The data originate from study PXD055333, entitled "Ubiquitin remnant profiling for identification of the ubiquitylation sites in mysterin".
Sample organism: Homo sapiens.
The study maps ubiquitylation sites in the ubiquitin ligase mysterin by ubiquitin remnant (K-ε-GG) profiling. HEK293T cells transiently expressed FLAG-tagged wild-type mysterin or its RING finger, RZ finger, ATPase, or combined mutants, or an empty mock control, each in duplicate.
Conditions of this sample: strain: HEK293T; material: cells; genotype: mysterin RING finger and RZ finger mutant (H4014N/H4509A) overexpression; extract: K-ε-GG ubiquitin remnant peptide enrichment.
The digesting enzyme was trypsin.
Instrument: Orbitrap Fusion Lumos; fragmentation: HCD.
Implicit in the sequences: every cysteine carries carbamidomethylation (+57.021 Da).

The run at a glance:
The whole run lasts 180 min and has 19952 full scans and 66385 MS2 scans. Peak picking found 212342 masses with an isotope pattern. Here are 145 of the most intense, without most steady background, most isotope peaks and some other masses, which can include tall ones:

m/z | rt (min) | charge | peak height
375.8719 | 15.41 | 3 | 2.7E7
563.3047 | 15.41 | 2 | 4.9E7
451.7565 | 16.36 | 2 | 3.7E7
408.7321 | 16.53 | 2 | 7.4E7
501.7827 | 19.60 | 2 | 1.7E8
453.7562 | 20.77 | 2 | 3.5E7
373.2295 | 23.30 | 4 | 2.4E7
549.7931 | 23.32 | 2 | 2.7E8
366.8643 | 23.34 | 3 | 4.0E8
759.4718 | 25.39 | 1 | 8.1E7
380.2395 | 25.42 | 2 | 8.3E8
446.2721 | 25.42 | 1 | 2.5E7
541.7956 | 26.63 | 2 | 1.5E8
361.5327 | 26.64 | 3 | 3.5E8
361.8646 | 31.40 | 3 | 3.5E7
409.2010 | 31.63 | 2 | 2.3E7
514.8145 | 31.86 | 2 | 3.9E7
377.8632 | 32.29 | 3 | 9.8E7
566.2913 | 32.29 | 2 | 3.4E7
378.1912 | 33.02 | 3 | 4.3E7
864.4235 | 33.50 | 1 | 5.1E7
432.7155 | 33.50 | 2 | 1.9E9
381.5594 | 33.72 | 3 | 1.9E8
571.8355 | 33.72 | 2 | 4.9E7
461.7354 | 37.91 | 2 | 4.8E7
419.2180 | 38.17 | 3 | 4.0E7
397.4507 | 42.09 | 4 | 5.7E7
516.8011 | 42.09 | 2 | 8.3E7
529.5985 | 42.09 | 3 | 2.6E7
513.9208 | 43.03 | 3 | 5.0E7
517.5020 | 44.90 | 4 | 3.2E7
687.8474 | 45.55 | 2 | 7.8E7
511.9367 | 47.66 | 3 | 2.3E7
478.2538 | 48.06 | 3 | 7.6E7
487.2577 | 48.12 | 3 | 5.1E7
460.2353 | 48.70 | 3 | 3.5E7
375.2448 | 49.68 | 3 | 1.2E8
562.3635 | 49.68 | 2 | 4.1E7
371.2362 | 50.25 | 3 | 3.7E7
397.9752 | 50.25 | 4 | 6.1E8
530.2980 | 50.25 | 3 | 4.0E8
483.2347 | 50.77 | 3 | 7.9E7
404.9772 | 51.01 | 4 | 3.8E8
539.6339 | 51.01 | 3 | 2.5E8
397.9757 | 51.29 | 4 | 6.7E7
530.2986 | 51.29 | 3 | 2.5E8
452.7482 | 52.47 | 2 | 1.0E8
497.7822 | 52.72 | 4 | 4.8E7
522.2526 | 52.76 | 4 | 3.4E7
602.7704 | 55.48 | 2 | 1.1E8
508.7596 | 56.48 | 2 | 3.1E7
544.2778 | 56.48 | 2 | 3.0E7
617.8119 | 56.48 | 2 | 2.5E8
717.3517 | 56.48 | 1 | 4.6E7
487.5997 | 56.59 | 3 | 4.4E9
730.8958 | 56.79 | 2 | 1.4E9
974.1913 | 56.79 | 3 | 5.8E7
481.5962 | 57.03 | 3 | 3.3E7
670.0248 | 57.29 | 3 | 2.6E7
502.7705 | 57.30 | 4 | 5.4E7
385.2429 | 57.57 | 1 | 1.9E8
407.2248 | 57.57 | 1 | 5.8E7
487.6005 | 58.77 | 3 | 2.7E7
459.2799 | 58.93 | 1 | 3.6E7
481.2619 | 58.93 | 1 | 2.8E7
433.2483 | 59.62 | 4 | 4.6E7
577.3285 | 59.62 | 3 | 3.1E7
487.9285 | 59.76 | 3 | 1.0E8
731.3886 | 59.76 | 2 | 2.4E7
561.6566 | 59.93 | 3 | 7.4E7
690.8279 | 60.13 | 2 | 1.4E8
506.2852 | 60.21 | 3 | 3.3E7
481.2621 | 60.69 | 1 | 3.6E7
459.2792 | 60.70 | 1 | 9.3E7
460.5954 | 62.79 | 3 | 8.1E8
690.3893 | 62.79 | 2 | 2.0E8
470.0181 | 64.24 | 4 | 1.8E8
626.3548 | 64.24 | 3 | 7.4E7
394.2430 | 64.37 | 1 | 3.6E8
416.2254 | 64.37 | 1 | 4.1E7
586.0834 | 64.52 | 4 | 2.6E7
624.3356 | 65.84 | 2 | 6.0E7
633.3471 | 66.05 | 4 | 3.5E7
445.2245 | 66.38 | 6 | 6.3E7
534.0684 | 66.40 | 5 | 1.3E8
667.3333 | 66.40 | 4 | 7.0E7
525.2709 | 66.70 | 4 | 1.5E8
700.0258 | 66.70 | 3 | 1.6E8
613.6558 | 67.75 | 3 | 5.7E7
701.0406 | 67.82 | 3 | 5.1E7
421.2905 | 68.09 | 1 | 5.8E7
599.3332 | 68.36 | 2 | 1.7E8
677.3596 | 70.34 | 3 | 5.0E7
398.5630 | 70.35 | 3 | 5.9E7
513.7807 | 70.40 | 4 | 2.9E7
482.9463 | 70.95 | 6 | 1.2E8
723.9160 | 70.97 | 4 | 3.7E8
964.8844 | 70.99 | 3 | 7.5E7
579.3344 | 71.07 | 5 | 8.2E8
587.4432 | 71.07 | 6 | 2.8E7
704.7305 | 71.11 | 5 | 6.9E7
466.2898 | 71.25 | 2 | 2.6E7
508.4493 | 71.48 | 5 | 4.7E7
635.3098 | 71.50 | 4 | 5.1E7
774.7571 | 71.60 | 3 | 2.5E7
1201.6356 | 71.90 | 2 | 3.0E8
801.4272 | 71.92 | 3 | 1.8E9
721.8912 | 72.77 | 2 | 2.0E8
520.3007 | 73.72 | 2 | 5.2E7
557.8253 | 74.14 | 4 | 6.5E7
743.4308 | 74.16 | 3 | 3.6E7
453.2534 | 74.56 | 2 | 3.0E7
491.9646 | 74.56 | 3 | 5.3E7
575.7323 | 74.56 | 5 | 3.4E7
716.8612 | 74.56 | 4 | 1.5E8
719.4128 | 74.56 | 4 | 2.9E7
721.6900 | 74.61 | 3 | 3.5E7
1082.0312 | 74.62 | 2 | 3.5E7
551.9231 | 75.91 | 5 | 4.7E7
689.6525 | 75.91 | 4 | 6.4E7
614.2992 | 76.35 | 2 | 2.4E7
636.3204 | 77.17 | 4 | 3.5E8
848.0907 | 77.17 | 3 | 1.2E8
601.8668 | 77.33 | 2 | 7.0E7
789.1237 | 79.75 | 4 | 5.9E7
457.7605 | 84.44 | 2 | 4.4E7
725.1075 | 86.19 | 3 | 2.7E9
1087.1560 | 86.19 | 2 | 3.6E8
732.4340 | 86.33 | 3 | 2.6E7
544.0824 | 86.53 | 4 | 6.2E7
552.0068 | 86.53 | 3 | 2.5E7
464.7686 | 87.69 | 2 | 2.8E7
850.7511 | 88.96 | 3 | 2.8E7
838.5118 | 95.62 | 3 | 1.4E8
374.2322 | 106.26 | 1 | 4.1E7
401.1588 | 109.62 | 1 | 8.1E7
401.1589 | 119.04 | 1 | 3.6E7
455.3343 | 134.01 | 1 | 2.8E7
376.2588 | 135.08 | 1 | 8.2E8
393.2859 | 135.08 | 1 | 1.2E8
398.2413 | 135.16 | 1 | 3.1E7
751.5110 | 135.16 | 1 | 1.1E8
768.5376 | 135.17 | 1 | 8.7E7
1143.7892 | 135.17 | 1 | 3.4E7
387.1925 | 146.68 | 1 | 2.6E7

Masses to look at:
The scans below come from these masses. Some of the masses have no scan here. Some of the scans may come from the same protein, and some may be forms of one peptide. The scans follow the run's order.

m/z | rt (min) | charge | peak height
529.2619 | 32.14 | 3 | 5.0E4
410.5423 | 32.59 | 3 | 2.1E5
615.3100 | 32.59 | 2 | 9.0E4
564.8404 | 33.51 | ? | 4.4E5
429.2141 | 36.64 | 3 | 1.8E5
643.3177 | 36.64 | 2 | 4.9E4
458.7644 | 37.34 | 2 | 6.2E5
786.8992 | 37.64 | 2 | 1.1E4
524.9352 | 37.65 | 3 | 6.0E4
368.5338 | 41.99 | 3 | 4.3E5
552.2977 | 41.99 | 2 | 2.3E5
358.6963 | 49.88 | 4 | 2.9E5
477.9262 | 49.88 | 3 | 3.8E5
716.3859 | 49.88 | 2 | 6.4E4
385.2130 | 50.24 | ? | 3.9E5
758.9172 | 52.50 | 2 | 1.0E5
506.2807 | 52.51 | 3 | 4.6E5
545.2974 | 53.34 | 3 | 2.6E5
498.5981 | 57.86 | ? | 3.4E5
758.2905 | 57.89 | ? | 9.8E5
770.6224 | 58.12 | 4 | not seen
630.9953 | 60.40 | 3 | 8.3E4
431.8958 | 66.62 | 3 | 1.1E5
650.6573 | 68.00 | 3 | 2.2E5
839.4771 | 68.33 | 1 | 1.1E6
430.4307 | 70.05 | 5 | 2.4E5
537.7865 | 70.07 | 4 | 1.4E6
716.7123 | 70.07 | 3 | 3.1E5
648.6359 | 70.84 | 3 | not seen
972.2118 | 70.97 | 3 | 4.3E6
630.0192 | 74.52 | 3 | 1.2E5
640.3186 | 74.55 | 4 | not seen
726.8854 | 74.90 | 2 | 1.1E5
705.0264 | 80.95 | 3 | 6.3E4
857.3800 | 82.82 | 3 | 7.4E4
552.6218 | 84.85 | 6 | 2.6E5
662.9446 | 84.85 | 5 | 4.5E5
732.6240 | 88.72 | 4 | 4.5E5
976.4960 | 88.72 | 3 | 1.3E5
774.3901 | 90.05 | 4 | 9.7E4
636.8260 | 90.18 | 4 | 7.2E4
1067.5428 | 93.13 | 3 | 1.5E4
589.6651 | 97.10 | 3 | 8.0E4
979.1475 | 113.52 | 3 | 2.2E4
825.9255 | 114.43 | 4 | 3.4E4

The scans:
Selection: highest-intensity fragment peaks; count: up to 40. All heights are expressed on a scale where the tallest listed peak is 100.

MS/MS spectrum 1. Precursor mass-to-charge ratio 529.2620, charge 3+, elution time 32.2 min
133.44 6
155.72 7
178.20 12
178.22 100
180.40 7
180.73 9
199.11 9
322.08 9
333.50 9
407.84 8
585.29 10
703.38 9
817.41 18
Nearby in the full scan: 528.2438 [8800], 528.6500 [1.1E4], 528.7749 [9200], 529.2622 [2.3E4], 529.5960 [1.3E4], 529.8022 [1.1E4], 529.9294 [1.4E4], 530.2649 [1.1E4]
First choice: KTPEEPSPK[GG]DSEK (confidence 0.55); or KTPEEPSPKDSEK[GG] (confidence 0.05); or another sequence or form (confidence 0.40)
Protein: GDP-fucose transporter 1 (SLC35C1, Q96A29), if the peptide is right
Ions assigned (best match): b5 = 585.29 | y6 = 817.41

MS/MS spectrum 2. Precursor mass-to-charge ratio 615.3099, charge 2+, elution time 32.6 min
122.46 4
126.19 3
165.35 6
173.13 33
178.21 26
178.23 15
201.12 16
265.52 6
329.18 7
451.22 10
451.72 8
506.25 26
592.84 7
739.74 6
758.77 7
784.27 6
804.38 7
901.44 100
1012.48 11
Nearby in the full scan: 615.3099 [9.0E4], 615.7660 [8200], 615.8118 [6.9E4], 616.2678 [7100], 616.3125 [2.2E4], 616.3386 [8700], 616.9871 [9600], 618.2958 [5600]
First choice: SIQPEEK[GG]ER (confidence 0.90)
Protein: L-aminoadipate-semialdehyde dehydrogenase-phosphopantetheinyl transferase (AASDHPPT, Q9NRN7)
Ions assigned: a2 = 173.13 | b2 = 201.12 | b3 = 329.18 | y6++ = 451.22 | y7-H2O++ = 506.25 | y5 = 804.38 | y6 = 901.44 | y7-NH3 = 1012.48

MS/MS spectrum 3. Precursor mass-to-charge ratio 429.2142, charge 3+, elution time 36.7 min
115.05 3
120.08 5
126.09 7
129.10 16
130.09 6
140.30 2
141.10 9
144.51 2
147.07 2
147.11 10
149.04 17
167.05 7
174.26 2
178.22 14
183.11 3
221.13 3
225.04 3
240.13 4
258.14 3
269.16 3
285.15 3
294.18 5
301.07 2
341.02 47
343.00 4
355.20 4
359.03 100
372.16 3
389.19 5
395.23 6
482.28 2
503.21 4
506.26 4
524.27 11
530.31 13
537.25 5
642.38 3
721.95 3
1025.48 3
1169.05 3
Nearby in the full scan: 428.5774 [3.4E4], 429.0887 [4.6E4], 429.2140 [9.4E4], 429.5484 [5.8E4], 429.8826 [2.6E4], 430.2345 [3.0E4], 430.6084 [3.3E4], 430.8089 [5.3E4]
First choice: KEMMK[GG]ETFK (confidence 0.99)
Protein: Dephospho-CoA kinase domain-containing protein (DCAKD, Q8WVC6)
Ions assigned: imm(F) = 120.08 | y1-H2O = 129.10 | y1-NH3 = 130.09 | y1 = 147.11 | b2-H2O = 240.13 | b2 = 258.14 | y2 = 294.18 | b3-NH3 = 372.16 | b3 = 389.19 | y3 = 395.23 | y4-H2O = 506.26 | y4 = 524.27

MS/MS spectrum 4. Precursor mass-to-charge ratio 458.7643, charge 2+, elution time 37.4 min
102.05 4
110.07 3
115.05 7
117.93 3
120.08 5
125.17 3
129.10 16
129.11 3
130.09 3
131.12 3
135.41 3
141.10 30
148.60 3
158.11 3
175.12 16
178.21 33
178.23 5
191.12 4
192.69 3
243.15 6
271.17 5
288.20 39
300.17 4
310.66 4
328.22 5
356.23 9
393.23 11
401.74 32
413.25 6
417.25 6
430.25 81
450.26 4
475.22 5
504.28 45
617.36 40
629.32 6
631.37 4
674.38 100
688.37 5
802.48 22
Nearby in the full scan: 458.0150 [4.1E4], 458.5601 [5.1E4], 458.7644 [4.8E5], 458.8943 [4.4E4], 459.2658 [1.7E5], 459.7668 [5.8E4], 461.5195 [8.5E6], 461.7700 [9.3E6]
First choice: K[GG]GLSELR (confidence 0.99)
Protein: PH-interacting protein (PHIP, Q8WWQ0) (or a close relative)
Ions assigned: imm(E) = 102.05 | y1 = 175.12 | y2-NH3 = 271.17 | y2 = 288.20 | b2 = 300.17 | b3 = 413.25 | y3 = 417.25 | prec-NH3++ = 450.26 | y4 = 504.28 | y5 = 617.36 | b5 = 629.32 | y6 = 674.38

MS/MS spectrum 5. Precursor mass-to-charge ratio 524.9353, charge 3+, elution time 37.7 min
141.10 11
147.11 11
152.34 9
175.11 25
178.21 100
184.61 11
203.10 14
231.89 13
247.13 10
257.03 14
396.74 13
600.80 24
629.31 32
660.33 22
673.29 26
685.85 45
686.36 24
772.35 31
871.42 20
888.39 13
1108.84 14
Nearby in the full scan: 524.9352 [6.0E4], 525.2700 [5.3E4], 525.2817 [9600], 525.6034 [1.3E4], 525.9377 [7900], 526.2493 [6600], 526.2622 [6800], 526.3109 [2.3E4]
First choice: TTLGSK[GG]VVNSCHR (confidence 0.99)
Protein: T-complex protein 1 subunit epsilon (CCT5, P48643)
Ions assigned: a2 = 175.11 | b2 = 203.10 | y9++ = 600.80 | y10++ = 629.31 | y11++ = 685.85 | y6 = 772.35 | y7 = 871.42

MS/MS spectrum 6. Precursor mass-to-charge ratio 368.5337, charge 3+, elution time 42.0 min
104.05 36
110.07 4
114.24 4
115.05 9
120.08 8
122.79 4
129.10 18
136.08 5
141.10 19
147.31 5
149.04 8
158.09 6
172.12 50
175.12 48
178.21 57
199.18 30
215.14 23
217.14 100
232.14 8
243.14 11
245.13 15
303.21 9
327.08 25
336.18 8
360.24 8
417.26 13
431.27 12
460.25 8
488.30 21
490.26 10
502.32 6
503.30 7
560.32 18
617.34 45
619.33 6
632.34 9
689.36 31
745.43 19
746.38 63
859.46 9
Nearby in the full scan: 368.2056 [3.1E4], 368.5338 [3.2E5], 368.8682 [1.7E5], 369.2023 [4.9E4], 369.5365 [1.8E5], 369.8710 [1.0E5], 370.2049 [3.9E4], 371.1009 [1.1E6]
First choice: MIIEEAK[GG]R (confidence 0.98)
Protein: T-complex protein 1 subunit epsilon (CCT5, P48643) (or a close relative)
Ions assigned: imm(M) = 104.05 | y1-NH3 = 158.09 | y1 = 175.12 | int(IE-CO) = 215.14 | a2 = 217.14 | int(IE) = 243.14 | b2 = 245.13 | y2 = 417.26 | y3 = 488.30 | y4 = 617.34 | y5 = 746.38 | y6 = 859.46

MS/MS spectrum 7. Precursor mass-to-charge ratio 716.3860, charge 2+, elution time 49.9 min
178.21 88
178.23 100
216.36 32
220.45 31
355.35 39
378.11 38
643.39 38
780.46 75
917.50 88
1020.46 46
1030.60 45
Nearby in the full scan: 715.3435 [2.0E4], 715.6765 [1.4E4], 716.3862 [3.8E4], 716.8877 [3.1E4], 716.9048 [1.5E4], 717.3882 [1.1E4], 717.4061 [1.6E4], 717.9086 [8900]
First choice: GLACLHHLQNLR (confidence 0.90)
Protein: Distal membrane-arm assembly complex protein 2 (DMAC2, Q9NW81)
Ions assigned: y5 = 643.39 | y6 = 780.46 | y7 = 917.50 | y8 = 1030.60

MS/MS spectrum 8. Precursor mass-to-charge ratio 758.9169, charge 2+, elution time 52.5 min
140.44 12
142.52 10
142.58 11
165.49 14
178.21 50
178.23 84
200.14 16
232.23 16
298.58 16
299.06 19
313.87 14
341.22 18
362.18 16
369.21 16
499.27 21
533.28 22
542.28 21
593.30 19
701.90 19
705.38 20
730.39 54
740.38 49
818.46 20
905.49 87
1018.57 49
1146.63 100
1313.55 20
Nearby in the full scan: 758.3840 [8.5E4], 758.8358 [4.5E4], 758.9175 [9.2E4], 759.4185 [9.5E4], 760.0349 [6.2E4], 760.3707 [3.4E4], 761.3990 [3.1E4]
First choice: K[GG]QQISLATQMVR (confidence 0.99)
Protein: T-complex protein 1 subunit epsilon (CCT5, P48643)
Ions assigned: b3 = 499.27 | y4 = 533.28 | y6 = 705.38 | y7 = 818.46 | y8 = 905.49 | y9 = 1018.57 | y10 = 1146.63

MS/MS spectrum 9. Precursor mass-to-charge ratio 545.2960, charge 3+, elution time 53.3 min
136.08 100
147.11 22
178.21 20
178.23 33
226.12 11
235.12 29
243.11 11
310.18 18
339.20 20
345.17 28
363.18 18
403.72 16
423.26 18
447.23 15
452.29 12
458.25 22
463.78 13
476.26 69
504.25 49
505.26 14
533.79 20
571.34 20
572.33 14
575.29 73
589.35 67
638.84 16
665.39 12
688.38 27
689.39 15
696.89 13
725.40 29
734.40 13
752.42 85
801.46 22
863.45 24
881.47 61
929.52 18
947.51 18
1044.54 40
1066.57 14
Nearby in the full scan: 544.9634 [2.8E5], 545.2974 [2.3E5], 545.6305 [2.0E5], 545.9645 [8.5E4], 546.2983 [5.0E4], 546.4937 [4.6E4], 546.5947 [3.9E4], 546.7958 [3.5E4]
First choice: none found
A peptide near this m/z would explain some peaks: GGAGVQVHQLLAGSGGAR, 3+, precursor 545.63. Ions: b4 = 243.11 | y5 = 447.23 | y6 = 504.25 | y7 = 575.29 | y8 = 688.38 | y10 = 929.52 | b10 = 947.51 | y11 = 1066.57

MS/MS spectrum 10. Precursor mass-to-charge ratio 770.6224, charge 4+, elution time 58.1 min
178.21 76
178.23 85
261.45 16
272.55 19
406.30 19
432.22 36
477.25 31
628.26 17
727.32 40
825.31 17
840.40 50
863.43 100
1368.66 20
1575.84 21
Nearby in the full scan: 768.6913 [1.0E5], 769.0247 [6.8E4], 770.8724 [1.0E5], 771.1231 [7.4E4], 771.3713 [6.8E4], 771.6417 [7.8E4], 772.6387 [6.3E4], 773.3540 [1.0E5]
First choice: THTCQVIIENVSK[GG]STSTSEPTTGCSLK (confidence 0.60); or another sequence or form (confidence 0.40)
Protein: Zinc finger protein 280C (ZNF280C, Q8ND82), if the peptide is right
Ions assigned: y8++ = 432.22 | b8++ = 477.25 | b5 = 628.26 | b6 = 727.32 | b7 = 840.40 | y8 = 863.43

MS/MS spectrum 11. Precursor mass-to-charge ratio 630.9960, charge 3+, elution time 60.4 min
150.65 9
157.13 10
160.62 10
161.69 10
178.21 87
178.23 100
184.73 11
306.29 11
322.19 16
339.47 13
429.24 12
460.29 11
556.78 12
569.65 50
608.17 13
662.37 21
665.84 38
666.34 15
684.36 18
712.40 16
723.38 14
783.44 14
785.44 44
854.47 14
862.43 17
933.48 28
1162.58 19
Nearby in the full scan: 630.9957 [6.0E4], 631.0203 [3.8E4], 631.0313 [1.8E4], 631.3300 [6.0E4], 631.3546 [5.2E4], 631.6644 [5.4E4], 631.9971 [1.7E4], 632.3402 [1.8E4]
First choice: AVIYNPATQADWTAK[GG]K (confidence 0.80); or AVIYNPATQADWTAKK[GG] (confidence 0.05)
Protein: Myosin-10 (MYH10, P35580)
Ions assigned (best match): y3 = 460.29 | y11++ = 665.84 | y6 = 862.43 | y7 = 933.48 | y9 = 1162.58

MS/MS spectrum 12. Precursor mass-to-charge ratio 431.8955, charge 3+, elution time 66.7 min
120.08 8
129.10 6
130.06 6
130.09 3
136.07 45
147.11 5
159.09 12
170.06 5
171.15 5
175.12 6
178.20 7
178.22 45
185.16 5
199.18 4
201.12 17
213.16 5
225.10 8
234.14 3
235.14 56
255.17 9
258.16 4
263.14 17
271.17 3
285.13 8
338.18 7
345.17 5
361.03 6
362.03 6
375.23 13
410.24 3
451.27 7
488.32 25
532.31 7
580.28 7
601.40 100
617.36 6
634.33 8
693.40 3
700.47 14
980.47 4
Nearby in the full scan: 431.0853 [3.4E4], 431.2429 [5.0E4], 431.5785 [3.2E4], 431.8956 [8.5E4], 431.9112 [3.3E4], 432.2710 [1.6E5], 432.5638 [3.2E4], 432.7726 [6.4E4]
First choice: not identified

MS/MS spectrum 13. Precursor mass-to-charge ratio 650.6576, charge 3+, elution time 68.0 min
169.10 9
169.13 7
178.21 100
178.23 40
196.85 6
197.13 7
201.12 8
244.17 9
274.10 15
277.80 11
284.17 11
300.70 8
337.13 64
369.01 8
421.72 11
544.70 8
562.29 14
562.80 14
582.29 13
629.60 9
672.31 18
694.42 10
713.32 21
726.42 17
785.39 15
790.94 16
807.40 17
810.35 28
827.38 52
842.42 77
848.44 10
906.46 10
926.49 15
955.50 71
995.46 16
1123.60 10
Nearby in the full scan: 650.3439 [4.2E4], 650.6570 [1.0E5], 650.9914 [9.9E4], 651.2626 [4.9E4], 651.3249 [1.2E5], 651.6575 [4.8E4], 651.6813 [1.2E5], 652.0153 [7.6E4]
First choice: [Gln->pyro-Glu]-QVK[GG]EMNPALGIDCLHK (confidence 0.99)
Protein: T-complex protein 1 subunit epsilon (CCT5, P48643)
Ions assigned: int(PA) = 169.10 | y2 = 284.17 | y7++ = 421.72 | y10++ = 562.29 | b4 = 582.29 | y5 = 672.31 | b5 = 713.32 | y6 = 785.39 | b6-NH3 = 810.35 | b6 = 827.38 | y7 = 842.42 | y8 = 955.50 | b8 = 995.46 | y10 = 1123.60

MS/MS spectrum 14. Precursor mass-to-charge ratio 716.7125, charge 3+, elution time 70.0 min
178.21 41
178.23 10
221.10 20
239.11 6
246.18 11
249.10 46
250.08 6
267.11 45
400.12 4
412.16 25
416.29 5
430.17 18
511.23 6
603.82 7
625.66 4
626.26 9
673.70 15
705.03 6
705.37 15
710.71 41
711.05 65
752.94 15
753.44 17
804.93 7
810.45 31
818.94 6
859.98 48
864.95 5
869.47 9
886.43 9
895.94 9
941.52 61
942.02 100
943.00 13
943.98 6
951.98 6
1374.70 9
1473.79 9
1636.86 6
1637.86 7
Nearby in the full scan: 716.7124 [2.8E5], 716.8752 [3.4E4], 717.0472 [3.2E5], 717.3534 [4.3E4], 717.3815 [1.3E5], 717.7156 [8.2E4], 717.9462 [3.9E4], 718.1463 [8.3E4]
First choice: EHYVDLK[GG]DRPFFAGLVK (confidence 0.90)
Protein: Isoform 3 of Nucleoside diphosphate kinase B (NME2, P22392-2) (or a close relative)
Ions assigned: a2 = 239.11 | y2 = 246.18 | b2-H2O = 249.10 | b2 = 267.11 | b3-H2O = 412.16 | y4 = 416.29 | b3 = 430.17 | b4-H2O = 511.23 | b5-H2O = 626.26 | y16+++ = 673.70 | prec-H2O+++ = 710.71 | prec-NH3+++ = 711.05 | y12++ = 752.94 | y12++ isotope = 753.44 | y13++ = 810.45 | y14++ = 859.98 | b14-H2O++ = 886.43 | y15++ = 941.52 | y15++ isotope = 942.02 | b15++ = 951.98

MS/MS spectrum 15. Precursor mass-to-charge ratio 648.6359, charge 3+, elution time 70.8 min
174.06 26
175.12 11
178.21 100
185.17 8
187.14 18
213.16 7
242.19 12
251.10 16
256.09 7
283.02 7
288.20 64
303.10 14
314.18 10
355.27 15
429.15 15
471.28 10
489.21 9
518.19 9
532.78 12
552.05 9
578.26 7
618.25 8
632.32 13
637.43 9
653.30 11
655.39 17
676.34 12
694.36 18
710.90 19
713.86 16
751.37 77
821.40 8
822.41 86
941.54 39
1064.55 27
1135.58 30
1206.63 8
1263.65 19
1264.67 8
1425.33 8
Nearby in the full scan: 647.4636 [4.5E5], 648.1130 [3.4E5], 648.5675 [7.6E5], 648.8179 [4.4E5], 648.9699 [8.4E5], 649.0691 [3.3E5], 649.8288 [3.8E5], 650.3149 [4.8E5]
First choice: [Acetyl]-MESGAYGAAK[GG]AGGSFDLR (confidence 0.99)
Protein: Synaptogyrin-2 (SYNGR2, O43760)
Ions assigned: b1 = 174.06 | y1 = 175.12 | y2 = 288.20 | b2 = 303.10 | int(AK[GG]) = 314.18 | b4-H2O = 429.15 | b5 = 518.19 | y9++ = 532.78 | y12++ = 632.32 | y6-H2O = 676.34 | y6 = 694.36 | y13++ = 713.86 | y7 = 751.37 | y16++ = 821.40 | y8 = 822.41 | y9 = 1064.55 | y10 = 1135.58 | y11 = 1206.63 | y12 = 1263.65

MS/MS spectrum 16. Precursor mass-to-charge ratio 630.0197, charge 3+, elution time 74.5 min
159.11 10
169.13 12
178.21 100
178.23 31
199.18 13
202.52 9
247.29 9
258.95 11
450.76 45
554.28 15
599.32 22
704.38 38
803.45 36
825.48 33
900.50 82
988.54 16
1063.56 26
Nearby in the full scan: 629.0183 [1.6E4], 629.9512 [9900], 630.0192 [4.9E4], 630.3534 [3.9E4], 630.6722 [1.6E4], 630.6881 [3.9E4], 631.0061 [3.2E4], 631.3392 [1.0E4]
First choice: LIK[GG]NIEYPVDLEISK (confidence 0.90)
Protein: Ubiquitin carboxyl-terminal hydrolase 10 (USP10, Q14694)
Ions assigned: a2 = 199.18 | y8++ = 450.76 | int(PVDLE) = 554.28 | y6 = 704.38 | y7 = 803.45 | b6 = 825.48 | y8 = 900.50 | b7 = 988.54 | y9 = 1063.56

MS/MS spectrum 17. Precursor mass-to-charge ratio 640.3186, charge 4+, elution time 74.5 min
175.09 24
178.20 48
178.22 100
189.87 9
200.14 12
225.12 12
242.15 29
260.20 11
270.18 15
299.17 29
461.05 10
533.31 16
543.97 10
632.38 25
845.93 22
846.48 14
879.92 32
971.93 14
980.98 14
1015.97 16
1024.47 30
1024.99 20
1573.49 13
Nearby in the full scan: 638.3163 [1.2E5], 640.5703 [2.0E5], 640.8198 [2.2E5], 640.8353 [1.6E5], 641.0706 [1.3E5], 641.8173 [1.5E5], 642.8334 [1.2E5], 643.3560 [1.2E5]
First choice: unidentified

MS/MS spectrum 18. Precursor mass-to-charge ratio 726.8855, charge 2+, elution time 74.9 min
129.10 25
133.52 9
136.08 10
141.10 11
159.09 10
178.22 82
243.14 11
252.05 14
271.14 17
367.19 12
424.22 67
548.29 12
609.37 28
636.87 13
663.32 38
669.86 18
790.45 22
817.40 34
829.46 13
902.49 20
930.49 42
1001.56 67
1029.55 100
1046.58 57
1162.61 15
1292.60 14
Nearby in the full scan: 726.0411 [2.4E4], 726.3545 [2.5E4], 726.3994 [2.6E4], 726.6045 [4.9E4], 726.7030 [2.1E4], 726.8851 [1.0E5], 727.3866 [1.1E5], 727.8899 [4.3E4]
First choice: DRPFFPGLVK[GG]Y (confidence 0.80); or another sequence or form (confidence 0.20)
Protein: Isoform 3 of Nucleoside diphosphate kinase B (NME2, P22392-2) (or a close relative), if the peptide is right
Ions assigned: imm(Y) = 136.08 | y2 = 424.22 | b5 = 663.32 | y6 = 790.45 | b7 = 817.40 | a8 = 902.49 | b8 = 930.49 | a9 = 1001.56 | b9 = 1029.55

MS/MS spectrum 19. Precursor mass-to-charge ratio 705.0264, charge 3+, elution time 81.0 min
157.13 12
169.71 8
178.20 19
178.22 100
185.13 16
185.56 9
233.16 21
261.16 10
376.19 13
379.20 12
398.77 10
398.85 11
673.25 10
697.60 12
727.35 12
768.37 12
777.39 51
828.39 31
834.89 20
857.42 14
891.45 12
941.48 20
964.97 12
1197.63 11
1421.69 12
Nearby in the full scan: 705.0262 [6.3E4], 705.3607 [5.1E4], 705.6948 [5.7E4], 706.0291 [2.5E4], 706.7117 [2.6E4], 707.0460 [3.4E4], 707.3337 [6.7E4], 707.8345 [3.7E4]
First choice: LAFLDPDTGK[GG]LTGGSFTMK (confidence 0.90)
Protein: PH-interacting protein (PHIP, Q8WWQ0)
Ions assigned: a2 = 157.13 | b2 = 185.13 | int(FL-CO) = 233.16 | int(FL) = 261.16 | int(FLD) = 376.19 | y3 = 379.20 | y7 = 727.35 | y14-H2O++ = 768.37 | y14++ = 777.39 | y8 = 828.39 | y15++ = 834.89 | y16++ = 891.45 | y9 = 941.48 | y17++ = 964.97

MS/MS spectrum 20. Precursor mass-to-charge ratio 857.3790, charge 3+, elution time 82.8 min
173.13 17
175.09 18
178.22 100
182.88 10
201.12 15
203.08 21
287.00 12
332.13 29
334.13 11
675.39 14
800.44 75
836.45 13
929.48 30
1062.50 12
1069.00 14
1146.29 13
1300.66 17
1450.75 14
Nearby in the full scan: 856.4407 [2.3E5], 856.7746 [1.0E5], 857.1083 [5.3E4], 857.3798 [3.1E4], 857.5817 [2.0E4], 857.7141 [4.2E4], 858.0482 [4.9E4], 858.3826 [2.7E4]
First choice: MAELFMECEEEELEPWQK[GG]K (confidence 0.85); or another sequence or form (confidence 0.15)
Protein: Zinc finger protein 280C (ZNF280C, Q8ND82) (or a close relative)
Ions assigned: a2 = 175.09 | b2 = 203.08 | b3 = 332.13 | y5 = 800.44 | y6 = 929.48 | y9 = 1300.66

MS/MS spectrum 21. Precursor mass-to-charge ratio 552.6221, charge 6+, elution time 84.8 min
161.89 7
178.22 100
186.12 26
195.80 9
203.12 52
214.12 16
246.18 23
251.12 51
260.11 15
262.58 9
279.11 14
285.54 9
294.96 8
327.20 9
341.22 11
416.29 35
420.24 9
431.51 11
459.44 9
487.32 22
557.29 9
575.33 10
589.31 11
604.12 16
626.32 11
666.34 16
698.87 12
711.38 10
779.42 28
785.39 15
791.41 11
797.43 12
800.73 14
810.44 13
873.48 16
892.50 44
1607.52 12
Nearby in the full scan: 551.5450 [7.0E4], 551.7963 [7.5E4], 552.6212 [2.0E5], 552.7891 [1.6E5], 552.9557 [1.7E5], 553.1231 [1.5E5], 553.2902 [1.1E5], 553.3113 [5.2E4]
Compared with scan 14, this peptide measures about 1162.57 Da heavier. Shared peaks include that scan's y2, y4 and y13++.
First choice: FMQASEDLLKEHYVDLK[GG]DRPFFAGLVK (confidence 0.50); or FMQASEDLLK[GG]EHYVDLKDRPFFAGLVK (confidence 0.05); or another sequence or form (confidence 0.45)
Protein: Isoform 3 of Nucleoside diphosphate kinase B (NME2, P22392-2) (or a close relative), if the peptide is right
Ions assigned (best match): y2 = 246.18 | a2 = 251.12 | b2 = 279.11 | int(AGLV) = 341.22 | y4 = 416.29 | y5 = 487.32 | y10++ = 575.33 | y13++ = 810.44

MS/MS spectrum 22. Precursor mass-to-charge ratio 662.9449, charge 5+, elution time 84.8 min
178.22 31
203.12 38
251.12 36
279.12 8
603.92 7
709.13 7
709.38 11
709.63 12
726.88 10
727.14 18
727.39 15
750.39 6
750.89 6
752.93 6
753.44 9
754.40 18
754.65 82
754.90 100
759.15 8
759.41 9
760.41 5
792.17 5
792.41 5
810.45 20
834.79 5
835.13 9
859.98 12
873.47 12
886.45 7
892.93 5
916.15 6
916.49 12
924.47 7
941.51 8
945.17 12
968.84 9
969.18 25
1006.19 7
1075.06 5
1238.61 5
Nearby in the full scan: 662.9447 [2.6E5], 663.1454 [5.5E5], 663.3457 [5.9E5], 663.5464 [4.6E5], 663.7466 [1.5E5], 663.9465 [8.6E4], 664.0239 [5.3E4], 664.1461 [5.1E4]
Compared with scan 14, the neutral mass is about 1162.57 Da heavier. Recurring here: scan 14's y12++, y13++, y14++ and y15++.
First choice: FMQASEDLLKEHYVDLKDRPFFAGLVK[GG] (confidence 0.75); or FMQASEDLLKEHYVDLK[GG]DRPFFAGLVK (confidence 0.10)
Protein: Isoform 3 of Nucleoside diphosphate kinase B (NME2, P22392-2) (or a close relative)
Ions assigned (best match): a2 = 251.12 | b2 = 279.12 | y12++ = 752.93 | y12++ isotope = 753.44 | y18+++ = 759.41 | y13++ = 810.45 | y20+++ = 834.79 | y20+++ isotope = 835.13 | y14++ = 859.98 | y22+++ = 916.15 | y22+++ isotope = 916.49 | y15++ = 941.51 | y23+++ = 945.17 | y24+++ = 968.84 | y24+++ isotope = 969.18

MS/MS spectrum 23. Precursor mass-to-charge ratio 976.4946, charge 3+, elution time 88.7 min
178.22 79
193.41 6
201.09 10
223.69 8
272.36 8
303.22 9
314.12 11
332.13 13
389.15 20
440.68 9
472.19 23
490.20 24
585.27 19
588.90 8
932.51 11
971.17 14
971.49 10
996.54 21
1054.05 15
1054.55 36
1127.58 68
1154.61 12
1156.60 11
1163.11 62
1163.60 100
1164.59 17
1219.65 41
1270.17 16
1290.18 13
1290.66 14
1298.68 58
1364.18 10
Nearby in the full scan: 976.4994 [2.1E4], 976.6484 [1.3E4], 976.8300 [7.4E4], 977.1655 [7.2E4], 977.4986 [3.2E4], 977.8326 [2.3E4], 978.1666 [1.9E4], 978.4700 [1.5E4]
First choice: [Acetyl]-ASMGTLAFDEYGRPFLIIK[GG]DQDRK (confidence 0.90)
Protein: T-complex protein 1 subunit epsilon (CCT5, P48643)
Ions assigned: b2 = 201.09 | y2 = 303.22 | b3-H2O = 314.12 | b3 = 332.13 | b4 = 389.15 | b5-H2O = 472.19 | b5 = 490.20 | b6-H2O = 585.27 | y15++ = 996.54 | y16++ = 1054.05 | y16++ isotope = 1054.55 | y17++ = 1127.58 | y18++ = 1163.11 | y18++ isotope = 1163.60 | y19++ = 1219.65 | y20++ = 1270.17 | y21-NH3++ = 1290.18 | y21++ = 1298.68

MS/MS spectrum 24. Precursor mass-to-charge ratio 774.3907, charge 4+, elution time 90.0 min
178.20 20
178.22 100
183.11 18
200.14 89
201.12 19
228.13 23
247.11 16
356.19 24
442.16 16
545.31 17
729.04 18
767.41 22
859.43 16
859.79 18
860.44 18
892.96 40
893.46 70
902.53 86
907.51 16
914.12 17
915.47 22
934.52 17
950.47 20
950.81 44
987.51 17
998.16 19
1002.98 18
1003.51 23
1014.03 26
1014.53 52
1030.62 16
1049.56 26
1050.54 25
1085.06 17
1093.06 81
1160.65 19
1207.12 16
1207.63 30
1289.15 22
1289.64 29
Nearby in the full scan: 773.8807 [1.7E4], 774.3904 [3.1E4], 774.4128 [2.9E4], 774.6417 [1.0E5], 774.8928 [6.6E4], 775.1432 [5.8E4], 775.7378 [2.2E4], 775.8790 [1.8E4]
First choice: NLQYYDISAK[GG]SNYNFEKPFLWLAR (confidence 0.98)
Protein: GTP-binding nuclear protein Ran (RAN, P62826)
Ions assigned: int(IS-H2O) = 183.11 | a2 = 200.14 | int(IS) = 201.12 | b2 = 228.13 | b3 = 356.19 | int(YYD) = 442.16 | y4 = 545.31 | y17+++ = 729.04 | y20+++ = 859.43 | y14++ = 892.96 | y14++ isotope = 893.46 | y7 = 902.53 | b22+++ = 950.47 | b22+++ isotope = 950.81 | y15++ = 1014.03 | y15++ isotope = 1014.53 | y8 = 1030.62 | y16++ = 1049.56 | y17++ = 1093.06 | y19++ = 1207.12 | y19++ isotope = 1207.63

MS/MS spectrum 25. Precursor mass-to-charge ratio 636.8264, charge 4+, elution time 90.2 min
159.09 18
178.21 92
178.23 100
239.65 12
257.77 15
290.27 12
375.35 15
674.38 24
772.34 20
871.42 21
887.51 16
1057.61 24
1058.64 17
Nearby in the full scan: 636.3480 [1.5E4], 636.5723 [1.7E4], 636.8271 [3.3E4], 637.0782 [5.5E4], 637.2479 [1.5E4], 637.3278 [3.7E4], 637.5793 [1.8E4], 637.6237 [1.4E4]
First choice: YMHSGPVVAMVWEGLNVVK[GG]TGR (confidence 0.60); or another sequence or form (confidence 0.40)
Protein: Isoform 3 of Nucleoside diphosphate kinase B (NME2, P22392-2) (or a close relative), if the peptide is right
Ions assigned: imm(W) = 159.09 | y5 = 674.38 | b7 = 772.34 | b8 = 871.42 | y7 = 887.51 | y9 = 1057.61

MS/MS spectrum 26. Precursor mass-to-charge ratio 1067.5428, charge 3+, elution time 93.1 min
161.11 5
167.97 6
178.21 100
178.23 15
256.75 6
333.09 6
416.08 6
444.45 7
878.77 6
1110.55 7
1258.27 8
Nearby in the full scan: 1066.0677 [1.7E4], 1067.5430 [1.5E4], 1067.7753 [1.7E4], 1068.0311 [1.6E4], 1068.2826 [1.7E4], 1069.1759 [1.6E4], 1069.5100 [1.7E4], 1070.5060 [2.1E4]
First choice: HAVNGFLK[GG]ENKDNDKLIGVHCTHGLNR (confidence 0.20); or HAVNGFLKENKDNDK[GG]LIGVHCTHGLNR (confidence 0.20); or HAVNGFLKENK[GG]DNDKLIGVHCTHGLNR (confidence 0.20); or another sequence or form (confidence 0.40)
Protein: RNA/RNP complex-1-interacting phosphatase (DUSP11, O75319), if the peptide is right
Ions assigned (best match): b9 = 1110.55

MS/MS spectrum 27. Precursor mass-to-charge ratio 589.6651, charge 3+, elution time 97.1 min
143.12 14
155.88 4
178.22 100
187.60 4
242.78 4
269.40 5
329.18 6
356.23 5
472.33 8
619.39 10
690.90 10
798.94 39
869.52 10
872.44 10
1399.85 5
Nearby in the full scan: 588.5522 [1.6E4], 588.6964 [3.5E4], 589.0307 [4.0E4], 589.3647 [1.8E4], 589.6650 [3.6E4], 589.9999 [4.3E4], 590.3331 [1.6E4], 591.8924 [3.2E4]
First choice: GLSELRSELYFLIAR (confidence 0.90)
Protein: PH-interacting protein (PHIP, Q8WWQ0)
Ions assigned: a2 = 143.12 | y4 = 472.33 | y5 = 619.39 | y11++ = 690.90 | y13++ = 798.94 | b8 = 872.44

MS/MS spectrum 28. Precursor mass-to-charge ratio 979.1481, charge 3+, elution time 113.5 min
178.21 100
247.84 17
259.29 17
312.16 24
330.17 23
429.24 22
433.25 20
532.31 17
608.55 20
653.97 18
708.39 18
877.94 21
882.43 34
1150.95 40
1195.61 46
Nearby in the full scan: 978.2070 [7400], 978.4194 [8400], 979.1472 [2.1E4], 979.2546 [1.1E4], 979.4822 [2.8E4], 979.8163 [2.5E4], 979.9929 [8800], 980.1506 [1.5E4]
First choice: DTLVQGLNEAGDDLEAVAK[GG]FLDSTGSR (confidence 0.60); or another sequence or form (confidence 0.40)
Protein: eIF5-mimic protein 1 (BZW2, Q9Y6E2), if the peptide is right
Ions assigned: b3-H2O = 312.16 | b3 = 330.17 | b4 = 429.24 | y8 = 882.43 | y10 = 1195.61

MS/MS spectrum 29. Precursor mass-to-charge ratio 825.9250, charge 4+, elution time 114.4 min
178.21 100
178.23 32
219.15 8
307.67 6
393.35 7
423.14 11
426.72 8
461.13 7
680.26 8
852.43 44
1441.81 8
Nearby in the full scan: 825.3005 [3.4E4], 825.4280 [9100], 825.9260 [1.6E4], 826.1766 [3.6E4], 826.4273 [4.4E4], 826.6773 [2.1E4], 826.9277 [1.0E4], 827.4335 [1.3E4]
First choice: FVTDLLLHFIK[GG]DQTCYNIIPLYNSMK (confidence 0.60); or another sequence or form (confidence 0.40)
Protein: PH-interacting protein (PHIP, Q8WWQ0), if the peptide is right
Ions assigned: a2 = 219.15 | y7++ = 426.72 | y7 = 852.43 | b11 = 1441.81

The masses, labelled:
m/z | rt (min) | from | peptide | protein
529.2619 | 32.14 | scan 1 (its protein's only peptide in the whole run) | KTPEEPSPK[GG]DSEK (uncertain) | SLC35C1, if the peptide is right (rests on one peptide)
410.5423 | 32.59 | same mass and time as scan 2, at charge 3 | SIQPEEK[GG]ER | AASDHPPT
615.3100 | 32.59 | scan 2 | SIQPEEK[GG]ER | AASDHPPT
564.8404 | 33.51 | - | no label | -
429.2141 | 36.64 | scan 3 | KEMMK[GG]ETFK | DCAKD
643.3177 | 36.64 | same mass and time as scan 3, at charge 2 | KEMMK[GG]ETFK | DCAKD
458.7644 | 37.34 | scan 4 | K[GG]GLSELR | PHIP (or a close relative)
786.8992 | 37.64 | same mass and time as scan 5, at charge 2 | TTLGSK[GG]VVNSCHR | CCT5
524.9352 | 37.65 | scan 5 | TTLGSK[GG]VVNSCHR | CCT5
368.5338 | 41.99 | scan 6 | MIIEEAK[GG]R | CCT5 (or a close relative)
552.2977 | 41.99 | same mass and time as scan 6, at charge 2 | MIIEEAK[GG]R | CCT5 (or a close relative)
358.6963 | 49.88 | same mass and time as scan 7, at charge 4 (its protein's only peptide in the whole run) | GLACLHHLQNLR | DMAC2 (rests on one peptide)
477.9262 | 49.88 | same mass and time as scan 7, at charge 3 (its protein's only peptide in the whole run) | GLACLHHLQNLR | DMAC2 (rests on one peptide)
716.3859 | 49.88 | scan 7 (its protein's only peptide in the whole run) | GLACLHHLQNLR | DMAC2 (rests on one peptide)
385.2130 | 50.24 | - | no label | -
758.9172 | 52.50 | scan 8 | K[GG]QQISLATQMVR | CCT5
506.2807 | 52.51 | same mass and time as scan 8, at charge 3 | K[GG]QQISLATQMVR | CCT5
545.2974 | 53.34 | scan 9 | no label | -
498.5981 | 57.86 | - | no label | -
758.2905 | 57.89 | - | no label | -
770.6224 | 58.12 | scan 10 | THTCQVIIENVSK[GG]STSTSEPTTGCSLK (uncertain) | ZNF280C, if the peptide is right
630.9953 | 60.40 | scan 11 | AVIYNPATQADWTAK[GG]K (site uncertain) | MYH10
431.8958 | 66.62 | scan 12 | no label | -
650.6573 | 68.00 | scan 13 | [Gln->pyro-Glu]-QVK[GG]EMNPALGIDCLHK | CCT5
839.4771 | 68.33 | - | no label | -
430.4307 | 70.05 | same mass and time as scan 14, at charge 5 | EHYVDLK[GG]DRPFFAGLVK | NME2 (or a close relative)
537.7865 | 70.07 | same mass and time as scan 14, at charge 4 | EHYVDLK[GG]DRPFFAGLVK | NME2 (or a close relative)
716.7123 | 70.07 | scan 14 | EHYVDLK[GG]DRPFFAGLVK | NME2 (or a close relative)
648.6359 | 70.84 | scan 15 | [Acetyl]-MESGAYGAAK[GG]AGGSFDLR | SYNGR2
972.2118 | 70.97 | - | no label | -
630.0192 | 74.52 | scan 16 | LIK[GG]NIEYPVDLEISK | USP10
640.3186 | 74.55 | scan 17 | no label | -
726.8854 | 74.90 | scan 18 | DRPFFPGLVK[GG]Y (uncertain) | NME2 (or a close relative), if the peptide is right
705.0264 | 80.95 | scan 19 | LAFLDPDTGK[GG]LTGGSFTMK | PHIP
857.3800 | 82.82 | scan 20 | MAELFMECEEEELEPWQK[GG]K | ZNF280C (or a close relative)
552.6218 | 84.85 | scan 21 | FMQASEDLLKEHYVDLK[GG]DRPFFAGLVK (uncertain) | NME2 (or a close relative), if the peptide is right
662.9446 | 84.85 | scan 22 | FMQASEDLLKEHYVDLKDRPFFAGLVK[GG] (site uncertain) | NME2 (or a close relative)
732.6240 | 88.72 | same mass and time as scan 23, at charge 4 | [Acetyl]-ASMGTLAFDEYGRPFLIIK[GG]DQDRK | CCT5
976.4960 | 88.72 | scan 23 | [Acetyl]-ASMGTLAFDEYGRPFLIIK[GG]DQDRK | CCT5
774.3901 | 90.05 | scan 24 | NLQYYDISAK[GG]SNYNFEKPFLWLAR | RAN
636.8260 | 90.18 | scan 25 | YMHSGPVVAMVWEGLNVVK[GG]TGR (uncertain) | NME2 (or a close relative), if the peptide is right
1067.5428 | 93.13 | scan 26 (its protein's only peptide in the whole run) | HAVNGFLK[GG]ENKDNDKLIGVHCTHGLNR (only a guess) | DUSP11, if the peptide is right (rests on one peptide)
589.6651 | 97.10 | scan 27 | GLSELRSELYFLIAR | PHIP
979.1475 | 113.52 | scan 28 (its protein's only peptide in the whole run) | DTLVQGLNEAGDDLEAVAK[GG]FLDSTGSR (uncertain) | BZW2, if the peptide is right (rests on one peptide)
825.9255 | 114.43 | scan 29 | FVTDLLLHFIK[GG]DQTCYNIIPLYNSMK (uncertain) | PHIP, if the peptide is right

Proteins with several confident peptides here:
- Scans 4, 19 and 27: 3 peptides of PH-interacting protein (PHIP, Q8WWQ0). These scans cover residues 6-21 and 1023-1041 of its 1821 residues. 1 of the peptides could also come from a close relative. Scan 29 may belong here too.
- Scans 5, 6, 8, 13 and 23: 5 peptides of T-complex protein 1 subunit epsilon (CCT5, P48643). These scans cover residues 2-25, 171-183, 393-400, 481-496 and 514-525 of its 541 residues. 1 of the peptides could also come from a close relative.
- Scans 14 and 22: 2 peptides of Isoform 3 of Nucleoside diphosphate kinase B (NME2, P22392-2). These scans cover residues 40-66 of its 267 residues. Each could also come from a close relative. Scans 18, 21 and 25 may belong here too.